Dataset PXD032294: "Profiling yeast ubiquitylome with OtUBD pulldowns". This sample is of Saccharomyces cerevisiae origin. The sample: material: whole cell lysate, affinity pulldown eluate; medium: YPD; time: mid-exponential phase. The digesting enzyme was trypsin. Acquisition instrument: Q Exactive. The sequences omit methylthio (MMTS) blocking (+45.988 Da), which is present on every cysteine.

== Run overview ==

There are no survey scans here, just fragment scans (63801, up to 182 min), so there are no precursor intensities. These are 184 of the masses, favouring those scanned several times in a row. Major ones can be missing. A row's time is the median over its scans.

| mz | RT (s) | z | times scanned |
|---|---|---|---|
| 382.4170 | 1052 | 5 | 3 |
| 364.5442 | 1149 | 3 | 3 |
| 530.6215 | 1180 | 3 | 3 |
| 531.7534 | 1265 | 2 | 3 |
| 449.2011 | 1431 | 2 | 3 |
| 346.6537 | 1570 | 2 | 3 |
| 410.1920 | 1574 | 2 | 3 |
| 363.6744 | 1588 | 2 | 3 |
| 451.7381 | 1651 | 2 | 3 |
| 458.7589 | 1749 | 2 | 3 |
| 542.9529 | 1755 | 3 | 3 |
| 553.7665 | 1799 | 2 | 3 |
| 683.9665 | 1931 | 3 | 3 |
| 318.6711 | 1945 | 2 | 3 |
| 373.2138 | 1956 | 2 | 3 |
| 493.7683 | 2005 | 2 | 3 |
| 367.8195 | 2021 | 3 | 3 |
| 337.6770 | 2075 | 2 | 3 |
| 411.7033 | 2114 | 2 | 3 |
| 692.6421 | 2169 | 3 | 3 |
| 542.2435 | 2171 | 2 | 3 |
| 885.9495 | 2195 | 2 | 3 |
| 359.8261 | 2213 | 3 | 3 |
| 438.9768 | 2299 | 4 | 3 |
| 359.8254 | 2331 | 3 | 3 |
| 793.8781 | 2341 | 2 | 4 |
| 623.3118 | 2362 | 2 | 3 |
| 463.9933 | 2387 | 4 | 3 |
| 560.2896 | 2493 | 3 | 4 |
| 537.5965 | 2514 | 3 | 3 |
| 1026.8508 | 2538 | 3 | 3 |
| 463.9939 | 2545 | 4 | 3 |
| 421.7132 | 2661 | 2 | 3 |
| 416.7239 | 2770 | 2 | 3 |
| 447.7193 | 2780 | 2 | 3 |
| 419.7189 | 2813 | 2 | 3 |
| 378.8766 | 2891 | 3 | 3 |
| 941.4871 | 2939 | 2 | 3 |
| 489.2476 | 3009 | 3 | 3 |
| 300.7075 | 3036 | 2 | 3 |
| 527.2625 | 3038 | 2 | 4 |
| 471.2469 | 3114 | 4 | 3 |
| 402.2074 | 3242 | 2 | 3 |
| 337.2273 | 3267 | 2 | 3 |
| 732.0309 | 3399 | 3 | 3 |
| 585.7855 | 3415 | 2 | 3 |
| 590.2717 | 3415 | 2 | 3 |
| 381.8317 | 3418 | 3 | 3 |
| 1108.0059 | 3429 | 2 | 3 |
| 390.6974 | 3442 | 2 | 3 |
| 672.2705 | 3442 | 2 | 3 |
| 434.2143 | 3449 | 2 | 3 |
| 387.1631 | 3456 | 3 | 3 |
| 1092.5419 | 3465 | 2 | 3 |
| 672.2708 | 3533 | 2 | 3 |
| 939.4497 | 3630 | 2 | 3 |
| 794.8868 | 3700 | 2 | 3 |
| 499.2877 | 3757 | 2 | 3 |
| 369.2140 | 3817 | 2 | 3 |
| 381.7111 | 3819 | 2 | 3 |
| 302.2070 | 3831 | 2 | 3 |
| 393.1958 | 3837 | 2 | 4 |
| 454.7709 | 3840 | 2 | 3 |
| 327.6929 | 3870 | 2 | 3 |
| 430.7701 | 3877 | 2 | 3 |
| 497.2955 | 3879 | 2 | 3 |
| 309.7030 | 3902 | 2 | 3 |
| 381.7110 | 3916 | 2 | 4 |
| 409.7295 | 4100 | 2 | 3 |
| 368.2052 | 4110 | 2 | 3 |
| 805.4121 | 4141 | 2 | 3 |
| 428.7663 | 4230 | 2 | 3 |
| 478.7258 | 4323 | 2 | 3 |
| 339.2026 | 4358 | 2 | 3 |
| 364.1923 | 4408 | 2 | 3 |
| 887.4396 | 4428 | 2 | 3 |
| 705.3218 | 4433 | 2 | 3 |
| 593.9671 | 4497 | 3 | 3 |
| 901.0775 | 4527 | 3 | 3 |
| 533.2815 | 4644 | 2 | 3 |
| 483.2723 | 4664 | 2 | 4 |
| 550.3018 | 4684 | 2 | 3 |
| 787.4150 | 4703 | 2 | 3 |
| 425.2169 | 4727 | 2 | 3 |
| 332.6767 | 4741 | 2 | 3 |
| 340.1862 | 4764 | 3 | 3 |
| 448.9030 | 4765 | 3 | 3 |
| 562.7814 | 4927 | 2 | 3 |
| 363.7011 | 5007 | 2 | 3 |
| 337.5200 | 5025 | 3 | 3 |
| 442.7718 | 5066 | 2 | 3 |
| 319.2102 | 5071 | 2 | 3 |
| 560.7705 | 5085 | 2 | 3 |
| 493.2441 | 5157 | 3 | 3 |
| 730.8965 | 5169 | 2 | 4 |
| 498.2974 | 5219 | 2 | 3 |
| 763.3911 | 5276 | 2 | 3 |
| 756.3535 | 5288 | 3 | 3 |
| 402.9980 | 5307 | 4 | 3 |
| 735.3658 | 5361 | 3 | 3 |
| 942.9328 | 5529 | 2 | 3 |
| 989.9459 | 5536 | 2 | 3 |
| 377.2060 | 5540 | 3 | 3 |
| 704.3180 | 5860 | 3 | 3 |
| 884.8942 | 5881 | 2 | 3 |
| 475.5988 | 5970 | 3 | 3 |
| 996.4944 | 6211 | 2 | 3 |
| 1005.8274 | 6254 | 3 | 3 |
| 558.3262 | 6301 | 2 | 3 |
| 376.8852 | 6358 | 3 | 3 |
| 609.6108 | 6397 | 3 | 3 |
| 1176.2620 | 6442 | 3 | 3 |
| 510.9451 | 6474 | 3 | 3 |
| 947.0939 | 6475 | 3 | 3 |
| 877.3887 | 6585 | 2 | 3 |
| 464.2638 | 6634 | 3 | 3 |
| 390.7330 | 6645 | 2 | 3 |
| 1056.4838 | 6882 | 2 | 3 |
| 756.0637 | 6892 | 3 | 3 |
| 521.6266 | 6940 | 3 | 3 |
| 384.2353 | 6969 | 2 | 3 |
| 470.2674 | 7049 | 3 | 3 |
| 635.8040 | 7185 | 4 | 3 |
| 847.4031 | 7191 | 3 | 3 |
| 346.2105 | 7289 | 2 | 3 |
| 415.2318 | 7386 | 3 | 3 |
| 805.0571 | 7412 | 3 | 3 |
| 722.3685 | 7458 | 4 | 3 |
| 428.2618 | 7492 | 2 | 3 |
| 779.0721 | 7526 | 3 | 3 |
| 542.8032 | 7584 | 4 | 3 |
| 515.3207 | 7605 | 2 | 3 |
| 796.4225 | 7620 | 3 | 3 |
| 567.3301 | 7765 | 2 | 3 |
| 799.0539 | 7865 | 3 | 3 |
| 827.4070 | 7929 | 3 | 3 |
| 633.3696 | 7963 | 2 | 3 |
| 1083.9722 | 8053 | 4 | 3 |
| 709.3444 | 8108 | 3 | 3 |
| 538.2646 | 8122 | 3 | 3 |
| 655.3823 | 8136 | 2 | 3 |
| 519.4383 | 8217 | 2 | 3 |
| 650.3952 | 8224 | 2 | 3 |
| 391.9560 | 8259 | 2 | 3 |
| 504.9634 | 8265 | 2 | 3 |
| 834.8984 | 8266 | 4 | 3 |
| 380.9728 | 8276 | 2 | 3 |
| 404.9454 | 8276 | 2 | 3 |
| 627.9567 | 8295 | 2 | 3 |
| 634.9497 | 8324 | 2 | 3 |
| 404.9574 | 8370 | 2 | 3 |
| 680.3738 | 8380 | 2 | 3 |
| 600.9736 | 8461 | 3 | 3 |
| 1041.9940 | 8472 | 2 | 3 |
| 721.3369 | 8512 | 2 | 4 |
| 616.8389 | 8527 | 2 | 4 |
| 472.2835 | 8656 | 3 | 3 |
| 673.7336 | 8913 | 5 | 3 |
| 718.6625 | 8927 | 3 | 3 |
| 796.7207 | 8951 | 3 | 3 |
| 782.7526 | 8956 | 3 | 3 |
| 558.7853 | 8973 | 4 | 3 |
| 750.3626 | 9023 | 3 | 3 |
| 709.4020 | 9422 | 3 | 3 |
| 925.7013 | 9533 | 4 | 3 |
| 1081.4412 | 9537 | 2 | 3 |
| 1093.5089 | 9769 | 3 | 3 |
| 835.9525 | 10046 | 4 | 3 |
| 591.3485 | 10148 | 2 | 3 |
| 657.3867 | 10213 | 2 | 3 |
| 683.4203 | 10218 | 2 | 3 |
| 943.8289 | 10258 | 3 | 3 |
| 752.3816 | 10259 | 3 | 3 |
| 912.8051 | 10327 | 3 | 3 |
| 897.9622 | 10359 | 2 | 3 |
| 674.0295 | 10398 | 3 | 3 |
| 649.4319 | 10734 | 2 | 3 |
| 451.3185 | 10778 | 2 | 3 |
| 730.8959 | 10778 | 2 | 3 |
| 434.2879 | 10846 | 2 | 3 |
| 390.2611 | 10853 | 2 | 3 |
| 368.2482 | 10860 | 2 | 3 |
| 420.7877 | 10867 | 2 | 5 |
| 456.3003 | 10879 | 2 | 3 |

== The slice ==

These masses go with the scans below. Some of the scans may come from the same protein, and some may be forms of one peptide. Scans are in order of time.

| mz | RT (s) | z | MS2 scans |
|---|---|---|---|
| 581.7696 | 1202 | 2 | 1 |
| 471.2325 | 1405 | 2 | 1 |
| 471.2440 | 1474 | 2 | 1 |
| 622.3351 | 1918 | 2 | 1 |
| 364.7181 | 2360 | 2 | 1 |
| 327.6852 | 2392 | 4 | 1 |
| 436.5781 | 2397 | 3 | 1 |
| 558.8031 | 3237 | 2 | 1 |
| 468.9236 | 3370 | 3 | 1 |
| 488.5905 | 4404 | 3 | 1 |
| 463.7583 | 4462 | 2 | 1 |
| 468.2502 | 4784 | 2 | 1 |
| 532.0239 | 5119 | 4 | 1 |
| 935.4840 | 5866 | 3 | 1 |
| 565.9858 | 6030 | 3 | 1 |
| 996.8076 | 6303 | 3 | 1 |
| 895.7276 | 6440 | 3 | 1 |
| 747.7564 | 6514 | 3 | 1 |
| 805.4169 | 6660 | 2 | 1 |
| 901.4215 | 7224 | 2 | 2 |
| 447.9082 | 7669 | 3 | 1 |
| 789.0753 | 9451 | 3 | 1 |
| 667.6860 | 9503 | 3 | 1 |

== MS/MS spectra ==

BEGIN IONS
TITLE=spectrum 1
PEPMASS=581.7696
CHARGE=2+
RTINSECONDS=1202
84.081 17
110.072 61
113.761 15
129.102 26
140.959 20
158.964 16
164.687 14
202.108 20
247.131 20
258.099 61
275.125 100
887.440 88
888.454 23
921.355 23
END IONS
Annotation:
921.355  y8
84.081  K-NH3 immonium
Best candidate: KLDDEDGQSR
Estimated probability: 60%
Source protein: Nitrogen permease regulator 3 (NPR3, P38742), if the peptide is right

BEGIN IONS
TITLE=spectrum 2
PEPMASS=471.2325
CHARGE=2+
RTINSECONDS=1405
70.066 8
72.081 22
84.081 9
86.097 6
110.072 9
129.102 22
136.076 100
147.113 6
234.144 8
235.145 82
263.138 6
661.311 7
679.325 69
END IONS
Annotation:
147.113  y1 +K
234.144  y2 +S
679.325  y7
263.138  b2 +YV
129.102  y1-H2O
661.311  y7-H2O
235.145  a2
72.081  V immonium
84.081  K-NH3 immonium
136.076  Y immonium
Best candidate: YVGTSAESK
Estimated probability: 90%
Source protein: Protein SKG3 (SKG3, Q06315)

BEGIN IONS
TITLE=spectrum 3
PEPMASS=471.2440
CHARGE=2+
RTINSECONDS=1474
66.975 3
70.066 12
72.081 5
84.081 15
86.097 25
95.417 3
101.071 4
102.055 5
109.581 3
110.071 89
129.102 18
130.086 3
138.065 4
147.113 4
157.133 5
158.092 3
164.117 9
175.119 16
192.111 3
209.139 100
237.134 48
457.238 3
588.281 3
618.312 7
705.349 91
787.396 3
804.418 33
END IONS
Annotation:
175.119  y1 +R
705.349  y6
804.418  y7 +V
237.134  b2 +HV
158.092  y1-NH3
787.396  y7-NH3
209.139  a2
72.081  V immonium
86.097  L/I immonium
102.055  E immonium
110.071  H immonium
Best candidate: HVSSELNR
Estimated probability: 99%
Source protein: Serine/threonine-protein kinase HAL5 (HAL5, P38970)

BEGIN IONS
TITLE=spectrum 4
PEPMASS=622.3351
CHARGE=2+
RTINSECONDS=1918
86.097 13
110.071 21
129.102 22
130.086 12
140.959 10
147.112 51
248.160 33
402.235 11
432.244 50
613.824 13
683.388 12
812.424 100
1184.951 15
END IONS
Annotation:
147.112  y1 +K
248.160  y2 +T
432.244  y4 +PS
683.388  b6
812.424  b7 +E
129.102  y1-H2O
130.086  y1-NH3
613.824  precursor-NH3²⁺
86.097  L/I immonium
Best candidate: RPQSTLEPSTK
Estimated probability: 90%
Source protein: ISWI one complex protein 2 (IOC2, Q12072)

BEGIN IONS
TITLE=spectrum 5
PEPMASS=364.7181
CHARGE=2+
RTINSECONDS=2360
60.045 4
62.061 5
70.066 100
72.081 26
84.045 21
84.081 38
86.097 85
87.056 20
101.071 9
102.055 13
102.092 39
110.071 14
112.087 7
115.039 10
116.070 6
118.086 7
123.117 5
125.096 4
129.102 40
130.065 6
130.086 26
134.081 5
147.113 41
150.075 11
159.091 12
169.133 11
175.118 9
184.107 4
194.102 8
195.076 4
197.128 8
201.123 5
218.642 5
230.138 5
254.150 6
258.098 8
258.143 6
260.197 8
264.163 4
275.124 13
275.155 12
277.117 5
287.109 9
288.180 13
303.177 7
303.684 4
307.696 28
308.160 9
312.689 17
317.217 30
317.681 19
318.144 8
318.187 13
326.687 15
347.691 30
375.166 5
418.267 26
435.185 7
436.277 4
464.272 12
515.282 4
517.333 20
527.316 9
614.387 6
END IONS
Annotation:
147.113  y1 +K
260.197  y2 +I
317.217  y3 +G
418.267  y4 +T
517.333  y5 +V
614.387  y6 +P
307.696  y6²⁺
129.102  y1-H2O
130.086  y1-NH3
201.123  y4-NH3²⁺
195.076  b2-NH3
87.056  a1
184.107  a2
169.133  internal PV-CO
197.128  internal PV
258.143  internal VTG
70.066  P immonium
72.081  V immonium
84.081  K-NH3 immonium
86.097  L/I immonium
Best candidate: NPVTGIK
Estimated probability: 99%
Source protein: Inosine-5'-monophosphate dehydrogenase 4 (IMD4, P50094)

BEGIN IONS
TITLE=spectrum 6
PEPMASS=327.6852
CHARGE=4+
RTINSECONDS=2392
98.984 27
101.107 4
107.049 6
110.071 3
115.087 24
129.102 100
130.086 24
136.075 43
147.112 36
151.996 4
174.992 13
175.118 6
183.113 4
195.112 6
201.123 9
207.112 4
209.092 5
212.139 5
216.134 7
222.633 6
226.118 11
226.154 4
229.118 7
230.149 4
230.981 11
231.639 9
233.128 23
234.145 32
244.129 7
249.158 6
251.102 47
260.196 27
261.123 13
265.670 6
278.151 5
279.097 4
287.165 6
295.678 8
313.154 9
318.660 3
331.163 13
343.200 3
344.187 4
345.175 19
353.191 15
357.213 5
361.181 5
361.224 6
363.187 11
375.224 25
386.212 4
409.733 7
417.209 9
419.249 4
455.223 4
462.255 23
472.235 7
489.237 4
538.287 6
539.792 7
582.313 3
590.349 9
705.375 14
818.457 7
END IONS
Annotation:
147.112  y1 +K
234.145  y2 +S
363.187  y3 +E
462.255  y4 +V
590.349  y5 +K
295.678  y5²⁺
705.375  y6 +D
353.191  y6²⁺
818.457  y7 +L
409.733  y7²⁺
539.792  y9²⁺ +PY
230.149  b2 +TK
129.102  y1-H2O
130.086  y1-NH3
216.134  y2-H2O
345.175  y3-H2O
287.165  y5-NH3²⁺
344.187  y6-H2O²⁺
212.139  b2-H2O
343.200  internal DKV
357.213  internal LDK
101.107  K immonium
136.075  Y immonium
Best candidate: TKPYLDKVESK
Estimated probability: 99%
Source protein: Reticulon-like protein 1 (RTN1, Q04947)

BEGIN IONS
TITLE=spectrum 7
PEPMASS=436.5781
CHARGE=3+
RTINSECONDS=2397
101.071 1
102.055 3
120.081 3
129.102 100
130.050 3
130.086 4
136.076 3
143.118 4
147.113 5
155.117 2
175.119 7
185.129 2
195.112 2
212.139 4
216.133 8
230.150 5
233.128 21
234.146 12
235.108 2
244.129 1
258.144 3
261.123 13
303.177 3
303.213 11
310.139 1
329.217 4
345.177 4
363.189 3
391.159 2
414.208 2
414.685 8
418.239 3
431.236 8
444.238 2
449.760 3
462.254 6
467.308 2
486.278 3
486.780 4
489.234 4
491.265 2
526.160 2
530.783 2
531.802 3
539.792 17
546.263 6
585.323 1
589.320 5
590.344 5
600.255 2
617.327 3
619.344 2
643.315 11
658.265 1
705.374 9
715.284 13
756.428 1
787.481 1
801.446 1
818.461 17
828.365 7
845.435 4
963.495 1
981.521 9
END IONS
Same neutral mass as scan 6, in a different charge state and at about the same time. The peaks in common include that scan's y1, y2, y3, y4, y5, y6, y7 and y9²⁺.
Annotation:
147.113  y1 +K
234.146  y2 +S
363.189  y3 +E
462.254  y4 +V
590.344  y5 +K
705.374  y6 +D
818.461  y7 +L
981.521  y8 +Y
491.265  y8²⁺
539.792  y9²⁺ +P
230.150  b2 +TK
129.102  y1-H2O
130.086  y1-NH3
216.133  y2-H2O
345.177  y3-H2O
444.238  y4-H2O
530.783  y9-H2O²⁺
212.139  b2-H2O
489.234  internal PYLD
617.327  internal PYLDK
102.055  E immonium
136.076  Y immonium
Best candidate: TKPYLDKVESK
Estimated probability: 99%
Source protein: Reticulon-like protein 1 (RTN1, Q04947)
Likely co-fragmented peptide: SKIQDKEGIPPDQQR (4+, m/z 435.48): y1 175.119, y2 303.177, b3 329.217, y3 431.236, y4 546.263, y5 643.315

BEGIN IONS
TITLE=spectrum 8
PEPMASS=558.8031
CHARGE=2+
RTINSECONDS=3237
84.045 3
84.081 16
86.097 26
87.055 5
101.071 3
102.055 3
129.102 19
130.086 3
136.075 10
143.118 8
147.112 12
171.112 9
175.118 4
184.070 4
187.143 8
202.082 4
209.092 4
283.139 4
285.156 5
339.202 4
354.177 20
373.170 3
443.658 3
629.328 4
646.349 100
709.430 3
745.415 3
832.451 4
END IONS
Annotation:
175.118  y1 +R
646.349  y6
745.415  y7 +V
832.451  y8 +S
171.112  b2 +GL
285.156  b3 +N
629.328  y6-NH3
354.177  b4-H2O
143.118  a2
184.070  internal NS-H2O
202.082  internal NS
373.170  internal PSST
86.097  L/I immonium
87.055  N immonium
Best candidate: GLNSVPSSTVR
Estimated probability: 99%
Source protein: ERAD-associated E3 ubiquitin-protein ligase component HRD3 (HRD3, Q05787)

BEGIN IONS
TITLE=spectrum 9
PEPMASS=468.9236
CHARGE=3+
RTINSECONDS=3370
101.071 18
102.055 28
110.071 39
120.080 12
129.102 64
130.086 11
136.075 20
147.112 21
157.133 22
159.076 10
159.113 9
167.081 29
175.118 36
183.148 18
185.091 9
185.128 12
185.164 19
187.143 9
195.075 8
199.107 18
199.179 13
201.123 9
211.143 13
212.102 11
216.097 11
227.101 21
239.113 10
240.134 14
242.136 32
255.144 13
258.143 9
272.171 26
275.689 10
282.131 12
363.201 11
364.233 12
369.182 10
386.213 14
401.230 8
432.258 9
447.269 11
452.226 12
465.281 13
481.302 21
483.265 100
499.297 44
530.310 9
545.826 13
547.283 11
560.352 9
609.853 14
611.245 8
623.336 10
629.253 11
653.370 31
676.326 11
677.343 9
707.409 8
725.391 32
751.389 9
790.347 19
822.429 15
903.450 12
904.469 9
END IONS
Annotation:
175.118  y1 +R
272.171  y2 +P
386.213  y3 +N
483.265  y4 +P
242.136  y4²⁺
364.233  b3 +LLH
465.281  b4 +T
707.409  b6 +IE
255.144  y2-NH3
447.269  b4-H2O
560.352  b5-H2O
199.179  a2
102.055  E immonium
110.071  H immonium
Best candidate: LLHTIETNPNPR
Estimated probability: 99%
Source protein: Autophagy-related protein 18 (ATG18, P43601)

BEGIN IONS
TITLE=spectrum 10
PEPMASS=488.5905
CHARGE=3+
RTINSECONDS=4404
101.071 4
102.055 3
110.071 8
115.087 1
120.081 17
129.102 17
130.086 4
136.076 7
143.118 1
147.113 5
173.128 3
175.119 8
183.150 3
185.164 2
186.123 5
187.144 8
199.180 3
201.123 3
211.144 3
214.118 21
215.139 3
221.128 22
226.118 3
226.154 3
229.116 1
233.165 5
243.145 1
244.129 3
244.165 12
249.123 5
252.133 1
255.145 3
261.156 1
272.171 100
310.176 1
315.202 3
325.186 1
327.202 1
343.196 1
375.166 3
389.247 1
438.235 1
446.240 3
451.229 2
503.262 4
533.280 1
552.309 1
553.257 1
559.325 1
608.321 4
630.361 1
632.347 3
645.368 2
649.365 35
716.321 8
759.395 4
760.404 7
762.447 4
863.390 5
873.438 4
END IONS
Annotation:
147.113  y1 +K
244.165  y2 +P
315.202  y3 +A
446.240  y4 +M
559.325  y5 +I
630.361  y6 +A
759.395  y7 +E
873.438  y8 +N
608.321  y11²⁺ +VDK
249.123  b2 +TF
129.102  y1-H2O
130.086  y1-NH3
226.154  y2-H2O
221.128  a2
343.196  internal VDK
102.055  E immonium
120.081  F immonium
Best candidate: TFVDKNEAIMAPK
Estimated probability: 99%
Source protein: ERAD-associated E3 ubiquitin-protein ligase component HRD3 (HRD3, Q05787)

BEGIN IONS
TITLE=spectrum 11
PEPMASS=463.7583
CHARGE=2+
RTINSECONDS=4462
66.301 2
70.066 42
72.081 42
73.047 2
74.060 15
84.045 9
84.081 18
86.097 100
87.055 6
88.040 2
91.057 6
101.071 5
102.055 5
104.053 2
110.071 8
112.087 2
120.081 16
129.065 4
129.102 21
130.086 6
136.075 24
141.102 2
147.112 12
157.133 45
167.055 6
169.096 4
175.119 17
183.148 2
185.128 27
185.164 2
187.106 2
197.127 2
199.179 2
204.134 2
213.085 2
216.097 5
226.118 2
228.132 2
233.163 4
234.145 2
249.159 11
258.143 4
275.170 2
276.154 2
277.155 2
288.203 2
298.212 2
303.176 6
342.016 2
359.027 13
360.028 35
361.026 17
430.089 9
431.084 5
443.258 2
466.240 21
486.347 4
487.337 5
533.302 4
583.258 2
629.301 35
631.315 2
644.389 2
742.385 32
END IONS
Annotation:
175.119  y1 +R
303.176  y2 +Q
466.240  y3 +Y
629.301  y4 +Y
742.385  y5 +L
185.128  b2 +AL
298.212  b3 +L
157.133  a2
249.159  internal LY-CO
277.155  internal LY
84.045  Q-NH3 immonium
86.097  L/I immonium
101.071  Q immonium
112.087  R-NH3 immonium
136.075  Y immonium
Best candidate: ALLYYQR
Estimated probability: 99%
Source protein: ERAD-associated E3 ubiquitin-protein ligase component HRD3 (HRD3, Q05787)

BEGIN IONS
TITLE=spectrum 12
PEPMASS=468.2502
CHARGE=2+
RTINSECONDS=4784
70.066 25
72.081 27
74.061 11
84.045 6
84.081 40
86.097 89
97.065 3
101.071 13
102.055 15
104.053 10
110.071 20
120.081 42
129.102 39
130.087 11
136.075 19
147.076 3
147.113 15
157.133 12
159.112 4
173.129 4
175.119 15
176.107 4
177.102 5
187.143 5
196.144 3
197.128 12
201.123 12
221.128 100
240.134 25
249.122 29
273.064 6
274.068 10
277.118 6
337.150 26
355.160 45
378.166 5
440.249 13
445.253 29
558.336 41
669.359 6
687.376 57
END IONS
Annotation:
175.119  y1 +R
445.253  y4 +GNV
558.336  y5 +I
687.376  y6 +E
249.122  b2 +TF
378.166  b3 +E
669.359  y6-H2O
74.061  a1
221.128  a2
277.118  internal FE
72.081  V immonium
84.045  E-H2O immonium
86.097  L/I immonium
102.055  E immonium
120.081  F immonium
Best candidate: TFEIGNVR
Estimated probability: 99%
Source protein: Protein SKG3 (SKG3, Q06315)

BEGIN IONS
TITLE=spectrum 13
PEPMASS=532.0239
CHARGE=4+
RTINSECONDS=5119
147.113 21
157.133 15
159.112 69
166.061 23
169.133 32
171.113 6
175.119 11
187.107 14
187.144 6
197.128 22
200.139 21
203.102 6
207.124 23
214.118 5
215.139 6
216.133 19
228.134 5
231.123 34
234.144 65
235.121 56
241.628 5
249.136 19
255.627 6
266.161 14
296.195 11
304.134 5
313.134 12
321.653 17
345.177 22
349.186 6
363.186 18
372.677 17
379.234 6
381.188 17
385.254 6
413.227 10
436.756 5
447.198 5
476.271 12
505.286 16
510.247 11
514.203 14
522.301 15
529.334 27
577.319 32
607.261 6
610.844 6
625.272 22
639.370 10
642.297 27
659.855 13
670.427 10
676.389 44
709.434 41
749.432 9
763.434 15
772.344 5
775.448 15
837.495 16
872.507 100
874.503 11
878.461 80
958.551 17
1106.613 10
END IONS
Annotation:
147.113  y1 +K
234.144  y2 +S
363.186  y3 +E
476.271  y4 +I
577.319  y5 +T
676.389  y6 +V
775.448  y7 +V
872.507  y8 +P
436.756  y8²⁺
505.286  y9²⁺ +H
1106.613  y10 +P
266.161  b2 +KH
413.227  b3 +F
642.297  b5 +ND
321.653  b5²⁺
216.133  y2-H2O
345.177  y3-H2O
659.855  y12-H2O²⁺
249.136  b2-NH3
510.247  b4-NH3
255.627  b4-NH3²⁺
625.272  b5-NH3
772.344  b6-NH3
169.133  internal PV-CO
187.144  internal TI-CO
197.128  internal PV
215.139  internal TI
296.195  internal PVV
514.203  internal HFND
639.370  internal PVVTIE
Best candidate: KHFNDFETPHPVVTIESK
Estimated probability: 99%
Source protein: Low-affinity Fe(2+) transport protein (FET4, P40988)

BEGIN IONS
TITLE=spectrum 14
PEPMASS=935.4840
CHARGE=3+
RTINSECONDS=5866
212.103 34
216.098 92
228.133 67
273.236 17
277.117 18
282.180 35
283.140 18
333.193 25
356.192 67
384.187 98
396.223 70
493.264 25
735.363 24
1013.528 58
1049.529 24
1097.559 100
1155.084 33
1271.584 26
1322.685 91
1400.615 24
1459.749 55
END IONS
Annotation:
735.363  y7
1322.685  y12
1459.749  y13 +H
1013.528  y19²⁺
1097.559  y21²⁺ +PA
216.098  b2 +TN
384.187  b4 +PA
356.192  a4
212.103  internal NP
228.133  internal IN
282.180  internal PAI
283.140  internal NPA
396.223  internal NPAI
Best candidate: TNPAINPAPNVNAAHPIITYSQQTGSK
Estimated probability: 90%
Source protein: ISWI one complex protein 2 (IOC2, Q12072)

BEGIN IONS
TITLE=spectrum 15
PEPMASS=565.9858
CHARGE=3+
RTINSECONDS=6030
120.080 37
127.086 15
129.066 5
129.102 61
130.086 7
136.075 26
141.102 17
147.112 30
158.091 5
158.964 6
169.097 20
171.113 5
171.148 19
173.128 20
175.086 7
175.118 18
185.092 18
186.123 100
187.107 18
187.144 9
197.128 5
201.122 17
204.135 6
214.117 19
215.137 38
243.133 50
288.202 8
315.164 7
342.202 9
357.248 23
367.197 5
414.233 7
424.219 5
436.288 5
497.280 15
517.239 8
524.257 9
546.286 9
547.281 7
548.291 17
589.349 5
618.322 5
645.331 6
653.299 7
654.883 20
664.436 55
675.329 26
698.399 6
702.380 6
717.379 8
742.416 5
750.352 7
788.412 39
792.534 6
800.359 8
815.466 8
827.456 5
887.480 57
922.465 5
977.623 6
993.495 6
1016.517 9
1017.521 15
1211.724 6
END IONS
Annotation:
147.112  y1 +K
357.248  y3 +PI
664.436  y6 +PPL
792.534  y7 +K
1211.724  y11
654.883  y12²⁺ +P
698.399  y13²⁺ +S
214.117  b2 +NV
129.102  y1-H2O
130.086  y1-NH3
186.123  a2
436.288  internal KPPL
517.239  internal PSFNA
645.331  internal PSFNAK
120.080  F immonium
Best candidate: NVSSPSFNAKPPLPIK
Estimated probability: 99%
Source protein: Protein ECM25 (ECM25, P32525)

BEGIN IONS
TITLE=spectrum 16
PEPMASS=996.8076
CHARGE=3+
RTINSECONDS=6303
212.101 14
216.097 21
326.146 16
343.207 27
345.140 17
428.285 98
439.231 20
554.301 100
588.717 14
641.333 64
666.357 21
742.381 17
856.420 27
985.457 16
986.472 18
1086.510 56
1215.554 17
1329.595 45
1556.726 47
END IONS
Annotation:
343.207  y3 +PAR
554.301  y5 +PN
641.333  y6 +S
742.381  y7 +T
856.420  y8 +N
985.457  y9 +E
1086.510  y10 +T
1215.554  y11 +E
1329.595  y12 +N
1556.726  y15 +GGL
439.231  b4
666.357  b6 +NI
212.101  internal PN
216.097  internal NT
326.146  internal PNN
345.140  internal NET
Best candidate: NLPNNISTTGGNTFGGLNETENTSPNPAR isolated at M+1
Estimated probability: 85%
Source protein: Endosomal/prevacuolar sodium/hydrogen exchanger (NHX1, Q04121)

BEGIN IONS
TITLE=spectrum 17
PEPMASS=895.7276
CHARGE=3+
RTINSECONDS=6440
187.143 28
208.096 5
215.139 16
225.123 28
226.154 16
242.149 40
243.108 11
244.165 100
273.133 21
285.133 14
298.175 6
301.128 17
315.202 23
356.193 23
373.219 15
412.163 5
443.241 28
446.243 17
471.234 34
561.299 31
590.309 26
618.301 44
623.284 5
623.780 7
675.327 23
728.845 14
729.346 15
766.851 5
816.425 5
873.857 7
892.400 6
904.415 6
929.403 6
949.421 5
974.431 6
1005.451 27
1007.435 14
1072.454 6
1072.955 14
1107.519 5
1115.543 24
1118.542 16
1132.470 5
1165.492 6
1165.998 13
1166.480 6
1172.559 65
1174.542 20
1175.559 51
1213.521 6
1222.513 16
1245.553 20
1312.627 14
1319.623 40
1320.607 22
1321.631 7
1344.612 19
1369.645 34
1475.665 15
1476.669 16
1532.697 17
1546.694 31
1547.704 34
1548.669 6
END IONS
Annotation:
373.219  y3 +PTR
561.299  y5 +ST
904.415  y8 +NND
1005.451  y9 +T
1118.542  y10 +L
1175.559  y11 +G
1312.627  y12 +H
1369.645  y13 +G
1532.697  y14 +Y
766.851  y14²⁺
949.421  y17²⁺ +DSY
1072.454  y19²⁺ +MD
1165.492  y20²⁺ +W
1222.513  y21²⁺ +N
242.149  b2 +IQ
356.193  b3 +N
1213.521  y21-H2O²⁺
225.123  b2-NH3
1072.955  y19²⁺ 13C
1165.998  y20²⁺ 13C
Best candidate: IQNWMDDSYYGHGLTNNDSTPTR
Estimated probability: 99%
Source protein: Signaling mucin MSB2 (MSB2, P32334)

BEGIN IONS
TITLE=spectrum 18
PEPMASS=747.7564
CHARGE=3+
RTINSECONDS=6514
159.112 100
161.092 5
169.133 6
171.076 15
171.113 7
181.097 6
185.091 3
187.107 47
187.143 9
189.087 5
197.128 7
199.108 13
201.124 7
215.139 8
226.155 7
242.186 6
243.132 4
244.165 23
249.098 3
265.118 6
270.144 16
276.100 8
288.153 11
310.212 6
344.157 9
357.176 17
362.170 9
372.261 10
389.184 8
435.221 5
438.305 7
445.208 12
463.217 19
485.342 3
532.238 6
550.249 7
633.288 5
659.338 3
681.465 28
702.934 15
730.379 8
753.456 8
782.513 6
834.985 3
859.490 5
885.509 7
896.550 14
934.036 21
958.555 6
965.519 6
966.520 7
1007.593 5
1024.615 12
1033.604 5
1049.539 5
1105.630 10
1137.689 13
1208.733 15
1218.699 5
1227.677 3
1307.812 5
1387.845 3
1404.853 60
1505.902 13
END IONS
Annotation:
244.165  y2 +PK
372.261  y3 +K
485.342  y4 +L
681.465  y6 +PV
782.513  y7 +T
896.550  y8 +N
1024.615  y9 +Q
1137.689  y10 +L
1208.733  y11 +A
1307.812  y12 +V
1404.853  y13 +P
702.934  y13²⁺
1505.902  y14 +T
753.456  y14²⁺
834.985  y15²⁺ +Y
885.509  y16²⁺ +T
934.036  y17²⁺ +P
187.107  b2 +SV
288.153  b3 +T
226.155  y2-H2O
1007.593  y9-NH3
270.144  b3-H2O
357.176  b4-H2O
159.112  a2
161.092  internal TS-CO
169.133  internal PV-CO
171.076  internal TS-H2O
171.113  internal VA
181.097  internal PT-H2O
185.091  internal SP
189.087  internal TS
197.128  internal PV
199.108  internal PT
201.124  internal VT
242.186  internal LK
265.118  internal TY
310.212  internal PVL
344.157  internal QNT
362.170  internal PTY
438.305  internal PVLK
463.217  internal PTYT
659.338  internal PTYTPV
Best candidate: SVTSPTYTPVALQNTPVLKPK
Estimated probability: 99%
Source protein: Protein ECM25 (ECM25, P32525)

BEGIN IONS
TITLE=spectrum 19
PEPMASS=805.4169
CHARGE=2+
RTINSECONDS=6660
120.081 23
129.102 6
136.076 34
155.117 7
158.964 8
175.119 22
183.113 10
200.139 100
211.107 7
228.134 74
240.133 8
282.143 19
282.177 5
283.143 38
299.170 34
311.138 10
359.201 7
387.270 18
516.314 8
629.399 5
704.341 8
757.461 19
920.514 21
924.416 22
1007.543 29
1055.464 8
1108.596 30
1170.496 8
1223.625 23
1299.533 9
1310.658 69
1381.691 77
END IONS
Annotation: -
Best candidate: not identified

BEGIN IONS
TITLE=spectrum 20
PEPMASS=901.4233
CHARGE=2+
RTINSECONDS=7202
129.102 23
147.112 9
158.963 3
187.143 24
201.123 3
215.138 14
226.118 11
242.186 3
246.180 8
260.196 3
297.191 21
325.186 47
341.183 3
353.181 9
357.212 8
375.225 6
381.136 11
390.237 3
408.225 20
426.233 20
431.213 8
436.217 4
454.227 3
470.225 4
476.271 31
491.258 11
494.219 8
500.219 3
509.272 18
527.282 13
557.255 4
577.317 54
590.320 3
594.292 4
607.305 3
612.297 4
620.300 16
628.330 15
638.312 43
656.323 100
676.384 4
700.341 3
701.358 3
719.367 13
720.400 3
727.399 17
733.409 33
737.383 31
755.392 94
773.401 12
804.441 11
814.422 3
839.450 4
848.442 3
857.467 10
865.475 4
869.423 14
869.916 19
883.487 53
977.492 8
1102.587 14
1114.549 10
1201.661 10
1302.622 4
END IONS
Annotation:
381.136  y3 +CGR
494.219  y4 +I
607.305  y5 +L
720.400  y6 +I
848.442  y7 +Q
977.492  y8 +E
1114.549  y9 +H
1302.622  y11 +ST
353.181  b3 +(-17.03)-QQL
500.219  b4 +M(+15.99)
436.217  b4-CH4SO
325.186  a3
869.423  precursor-CH4SO²⁺
Best candidate: (-17.03)-QQLM(+15.99)STHEQILICGR
Estimated probability: 90%
Source protein: Low-affinity Fe(2+) transport protein (FET4, P40988)

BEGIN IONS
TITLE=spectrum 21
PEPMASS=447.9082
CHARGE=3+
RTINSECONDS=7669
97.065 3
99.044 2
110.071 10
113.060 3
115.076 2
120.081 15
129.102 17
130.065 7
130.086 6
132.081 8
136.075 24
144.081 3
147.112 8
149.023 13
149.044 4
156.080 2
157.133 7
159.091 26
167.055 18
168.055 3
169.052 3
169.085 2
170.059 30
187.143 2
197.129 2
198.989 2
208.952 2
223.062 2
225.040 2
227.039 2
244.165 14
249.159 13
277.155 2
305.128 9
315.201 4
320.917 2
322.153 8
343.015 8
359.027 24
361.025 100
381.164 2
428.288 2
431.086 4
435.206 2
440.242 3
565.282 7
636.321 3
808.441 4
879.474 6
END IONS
Annotation:
147.112  y1 +K
244.165  y2 +P
315.201  y3 +A
428.288  y4 +I
808.441  y7 +GWH
879.474  y8 +A
440.242  y8²⁺
129.102  y1-H2O
130.086  y1-NH3
322.153  a2
381.164  internal GWH
110.071  H immonium
136.075  Y immonium
159.091  W immonium
Best candidate: WYLAGWHIAPK
Estimated probability: 99%
Source protein: Oxysterol-binding protein homolog 6 (OSH6, Q02201)

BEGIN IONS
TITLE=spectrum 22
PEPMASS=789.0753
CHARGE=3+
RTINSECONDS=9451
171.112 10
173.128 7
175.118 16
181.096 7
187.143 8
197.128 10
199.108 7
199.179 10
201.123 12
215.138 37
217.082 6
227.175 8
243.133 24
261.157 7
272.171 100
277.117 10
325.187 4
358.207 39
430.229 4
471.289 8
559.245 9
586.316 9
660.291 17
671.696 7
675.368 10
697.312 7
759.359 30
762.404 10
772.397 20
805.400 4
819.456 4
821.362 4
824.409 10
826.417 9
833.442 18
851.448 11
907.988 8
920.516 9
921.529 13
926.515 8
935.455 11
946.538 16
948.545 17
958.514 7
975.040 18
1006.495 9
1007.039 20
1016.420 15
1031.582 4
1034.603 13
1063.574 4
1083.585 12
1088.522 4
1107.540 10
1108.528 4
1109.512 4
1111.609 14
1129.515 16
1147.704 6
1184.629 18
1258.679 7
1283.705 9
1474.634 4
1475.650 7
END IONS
Annotation:
261.157  y2 +NK
358.207  y3 +P
471.289  y4 +L
586.316  y5 +D
772.397  y6 +W
935.455  y7 +Y
1006.495  y8 +A
1107.540  y9 +T
948.545  b9
1111.609  b10 +Y
1258.679  b11 +F
Best candidate: KPLNPVLGEYFTAYWDLPNK
Estimated probability: 99%
Source protein: Oxysterol-binding protein homolog 6 (OSH6, Q02201)

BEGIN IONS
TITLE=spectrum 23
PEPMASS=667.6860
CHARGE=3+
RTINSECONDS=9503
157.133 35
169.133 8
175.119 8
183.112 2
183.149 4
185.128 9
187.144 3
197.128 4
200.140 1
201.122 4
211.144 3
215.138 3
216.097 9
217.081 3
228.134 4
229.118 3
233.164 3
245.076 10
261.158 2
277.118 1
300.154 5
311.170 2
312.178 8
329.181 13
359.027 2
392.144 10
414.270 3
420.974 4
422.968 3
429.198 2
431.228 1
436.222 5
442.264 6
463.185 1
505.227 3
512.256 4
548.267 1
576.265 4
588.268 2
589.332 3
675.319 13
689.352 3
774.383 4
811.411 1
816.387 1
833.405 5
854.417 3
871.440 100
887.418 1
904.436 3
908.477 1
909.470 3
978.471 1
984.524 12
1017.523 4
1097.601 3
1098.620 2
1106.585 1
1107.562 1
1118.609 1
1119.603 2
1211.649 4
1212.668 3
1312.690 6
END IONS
Annotation:
175.119  y1 +R
312.178  y2 +H
512.256  y4 +AE
675.319  y5 +Y
774.383  y6 +V
871.440  y7 +P
436.222  y7²⁺
984.524  y8 +I
1097.601  y9 +L
1211.649  y10 +N
1312.690  y11 +T
185.128  b2 +AI
300.154  b3 +D
429.198  b4 +E
576.265  b5 +F
689.352  b6 +I
904.436  b8 +TN
1017.523  b9 +L
854.417  y7-NH3
887.418  b8-NH3
157.133  a2
548.267  a5
169.133  internal PV-CO
183.149  internal IP-CO
187.144  internal IT-CO
197.128  internal PV
200.140  internal NL-CO
201.122  internal ID-CO
211.144  internal IP
215.138  internal IT
216.097  internal TN
217.081  internal DE-CO
228.134  internal NL
229.118  internal ID
233.164  internal FI-CO
245.076  internal DE
261.158  internal FI
277.118  internal EF
311.170  internal ITN-H2O
329.181  internal ITN
392.144  internal DEF
431.228  internal PVYA
442.264  internal ITNL
505.227  internal IDEF
Best candidate: AIDEFITNLIPVYAEHR
Estimated probability: 99%
Source protein: ISWI one complex protein 2 (IOC2, Q12072)

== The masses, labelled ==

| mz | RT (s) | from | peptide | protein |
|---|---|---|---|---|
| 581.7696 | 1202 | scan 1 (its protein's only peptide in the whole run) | KLDDEDGQSR (uncertain) | NPR3, if the peptide is right (rests on one peptide) |
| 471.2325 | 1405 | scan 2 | YVGTSAESK | SKG3 |
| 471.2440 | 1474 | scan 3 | HVSSELNR | HAL5 |
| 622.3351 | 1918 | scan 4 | RPQSTLEPSTK | IOC2 |
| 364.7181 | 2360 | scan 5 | NPVTGIK | IMD4 |
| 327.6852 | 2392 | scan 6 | TKPYLDKVESK | RTN1 |
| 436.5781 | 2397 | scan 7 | TKPYLDKVESK | RTN1 |
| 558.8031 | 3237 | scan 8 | GLNSVPSSTVR | HRD3 |
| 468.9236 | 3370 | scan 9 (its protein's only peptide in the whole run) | LLHTIETNPNPR | ATG18 (rests on one peptide) |
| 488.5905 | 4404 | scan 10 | TFVDKNEAIMAPK | HRD3 |
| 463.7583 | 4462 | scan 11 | ALLYYQR | HRD3 |
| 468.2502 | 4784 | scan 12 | TFEIGNVR | SKG3 |
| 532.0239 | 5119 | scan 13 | KHFNDFETPHPVVTIESK | FET4 |
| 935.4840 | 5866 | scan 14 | TNPAINPAPNVNAAHPIITYSQQTGSK | IOC2 |
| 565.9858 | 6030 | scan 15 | NVSSPSFNAKPPLPIK | ECM25 |
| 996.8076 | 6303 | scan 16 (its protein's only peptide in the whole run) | NLPNNISTTGGNTFGGLNETENTSPNPAR isolated at M+1 | NHX1 (rests on one peptide) |
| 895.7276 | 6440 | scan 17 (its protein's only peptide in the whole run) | IQNWMDDSYYGHGLTNNDSTPTR | MSB2 (rests on one peptide) |
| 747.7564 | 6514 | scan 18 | SVTSPTYTPVALQNTPVLKPK | ECM25 |
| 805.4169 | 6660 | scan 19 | unknown | - |
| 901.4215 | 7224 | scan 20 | (-17.03)-QQLM(+15.99)STHEQILICGR | FET4 |
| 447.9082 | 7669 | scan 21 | WYLAGWHIAPK | OSH6 |
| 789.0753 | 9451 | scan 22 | KPLNPVLGEYFTAYWDLPNK | OSH6 |
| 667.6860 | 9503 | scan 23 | AIDEFITNLIPVYAEHR | IOC2 |

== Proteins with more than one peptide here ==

- Scans 2 and 12: 2 peptides of Protein SKG3 (SKG3, Q06315). These scans cover residues 656-672 of its 1026 residues.
- Scans 4, 14 and 23: 3 peptides of ISWI one complex protein 2 (IOC2, Q12072). These scans cover residues 334-350, 626-636 and 740-766 of its 812 residues.
- Scans 8, 10 and 11: 3 peptides of ERAD-associated E3 ubiquitin-protein ligase component HRD3 (HRD3, Q05787). These scans cover residues 174-180, 255-265 and 511-523 of its 833 residues.
- Scans 13 and 20: 2 peptides of Low-affinity Fe(2+) transport protein (FET4, P40988). These scans cover residues 145-159 and 323-340 of its 552 residues.
- Scans 15 and 18: 2 peptides of Protein ECM25 (ECM25, P32525). These scans cover residues 408-428 and 433-448 of its 599 residues.
- Scans 21 and 22: 2 peptides of Oxysterol-binding protein homolog 6 (OSH6, Q02201). These scans cover residues 112-122 and 126-145 of its 448 residues.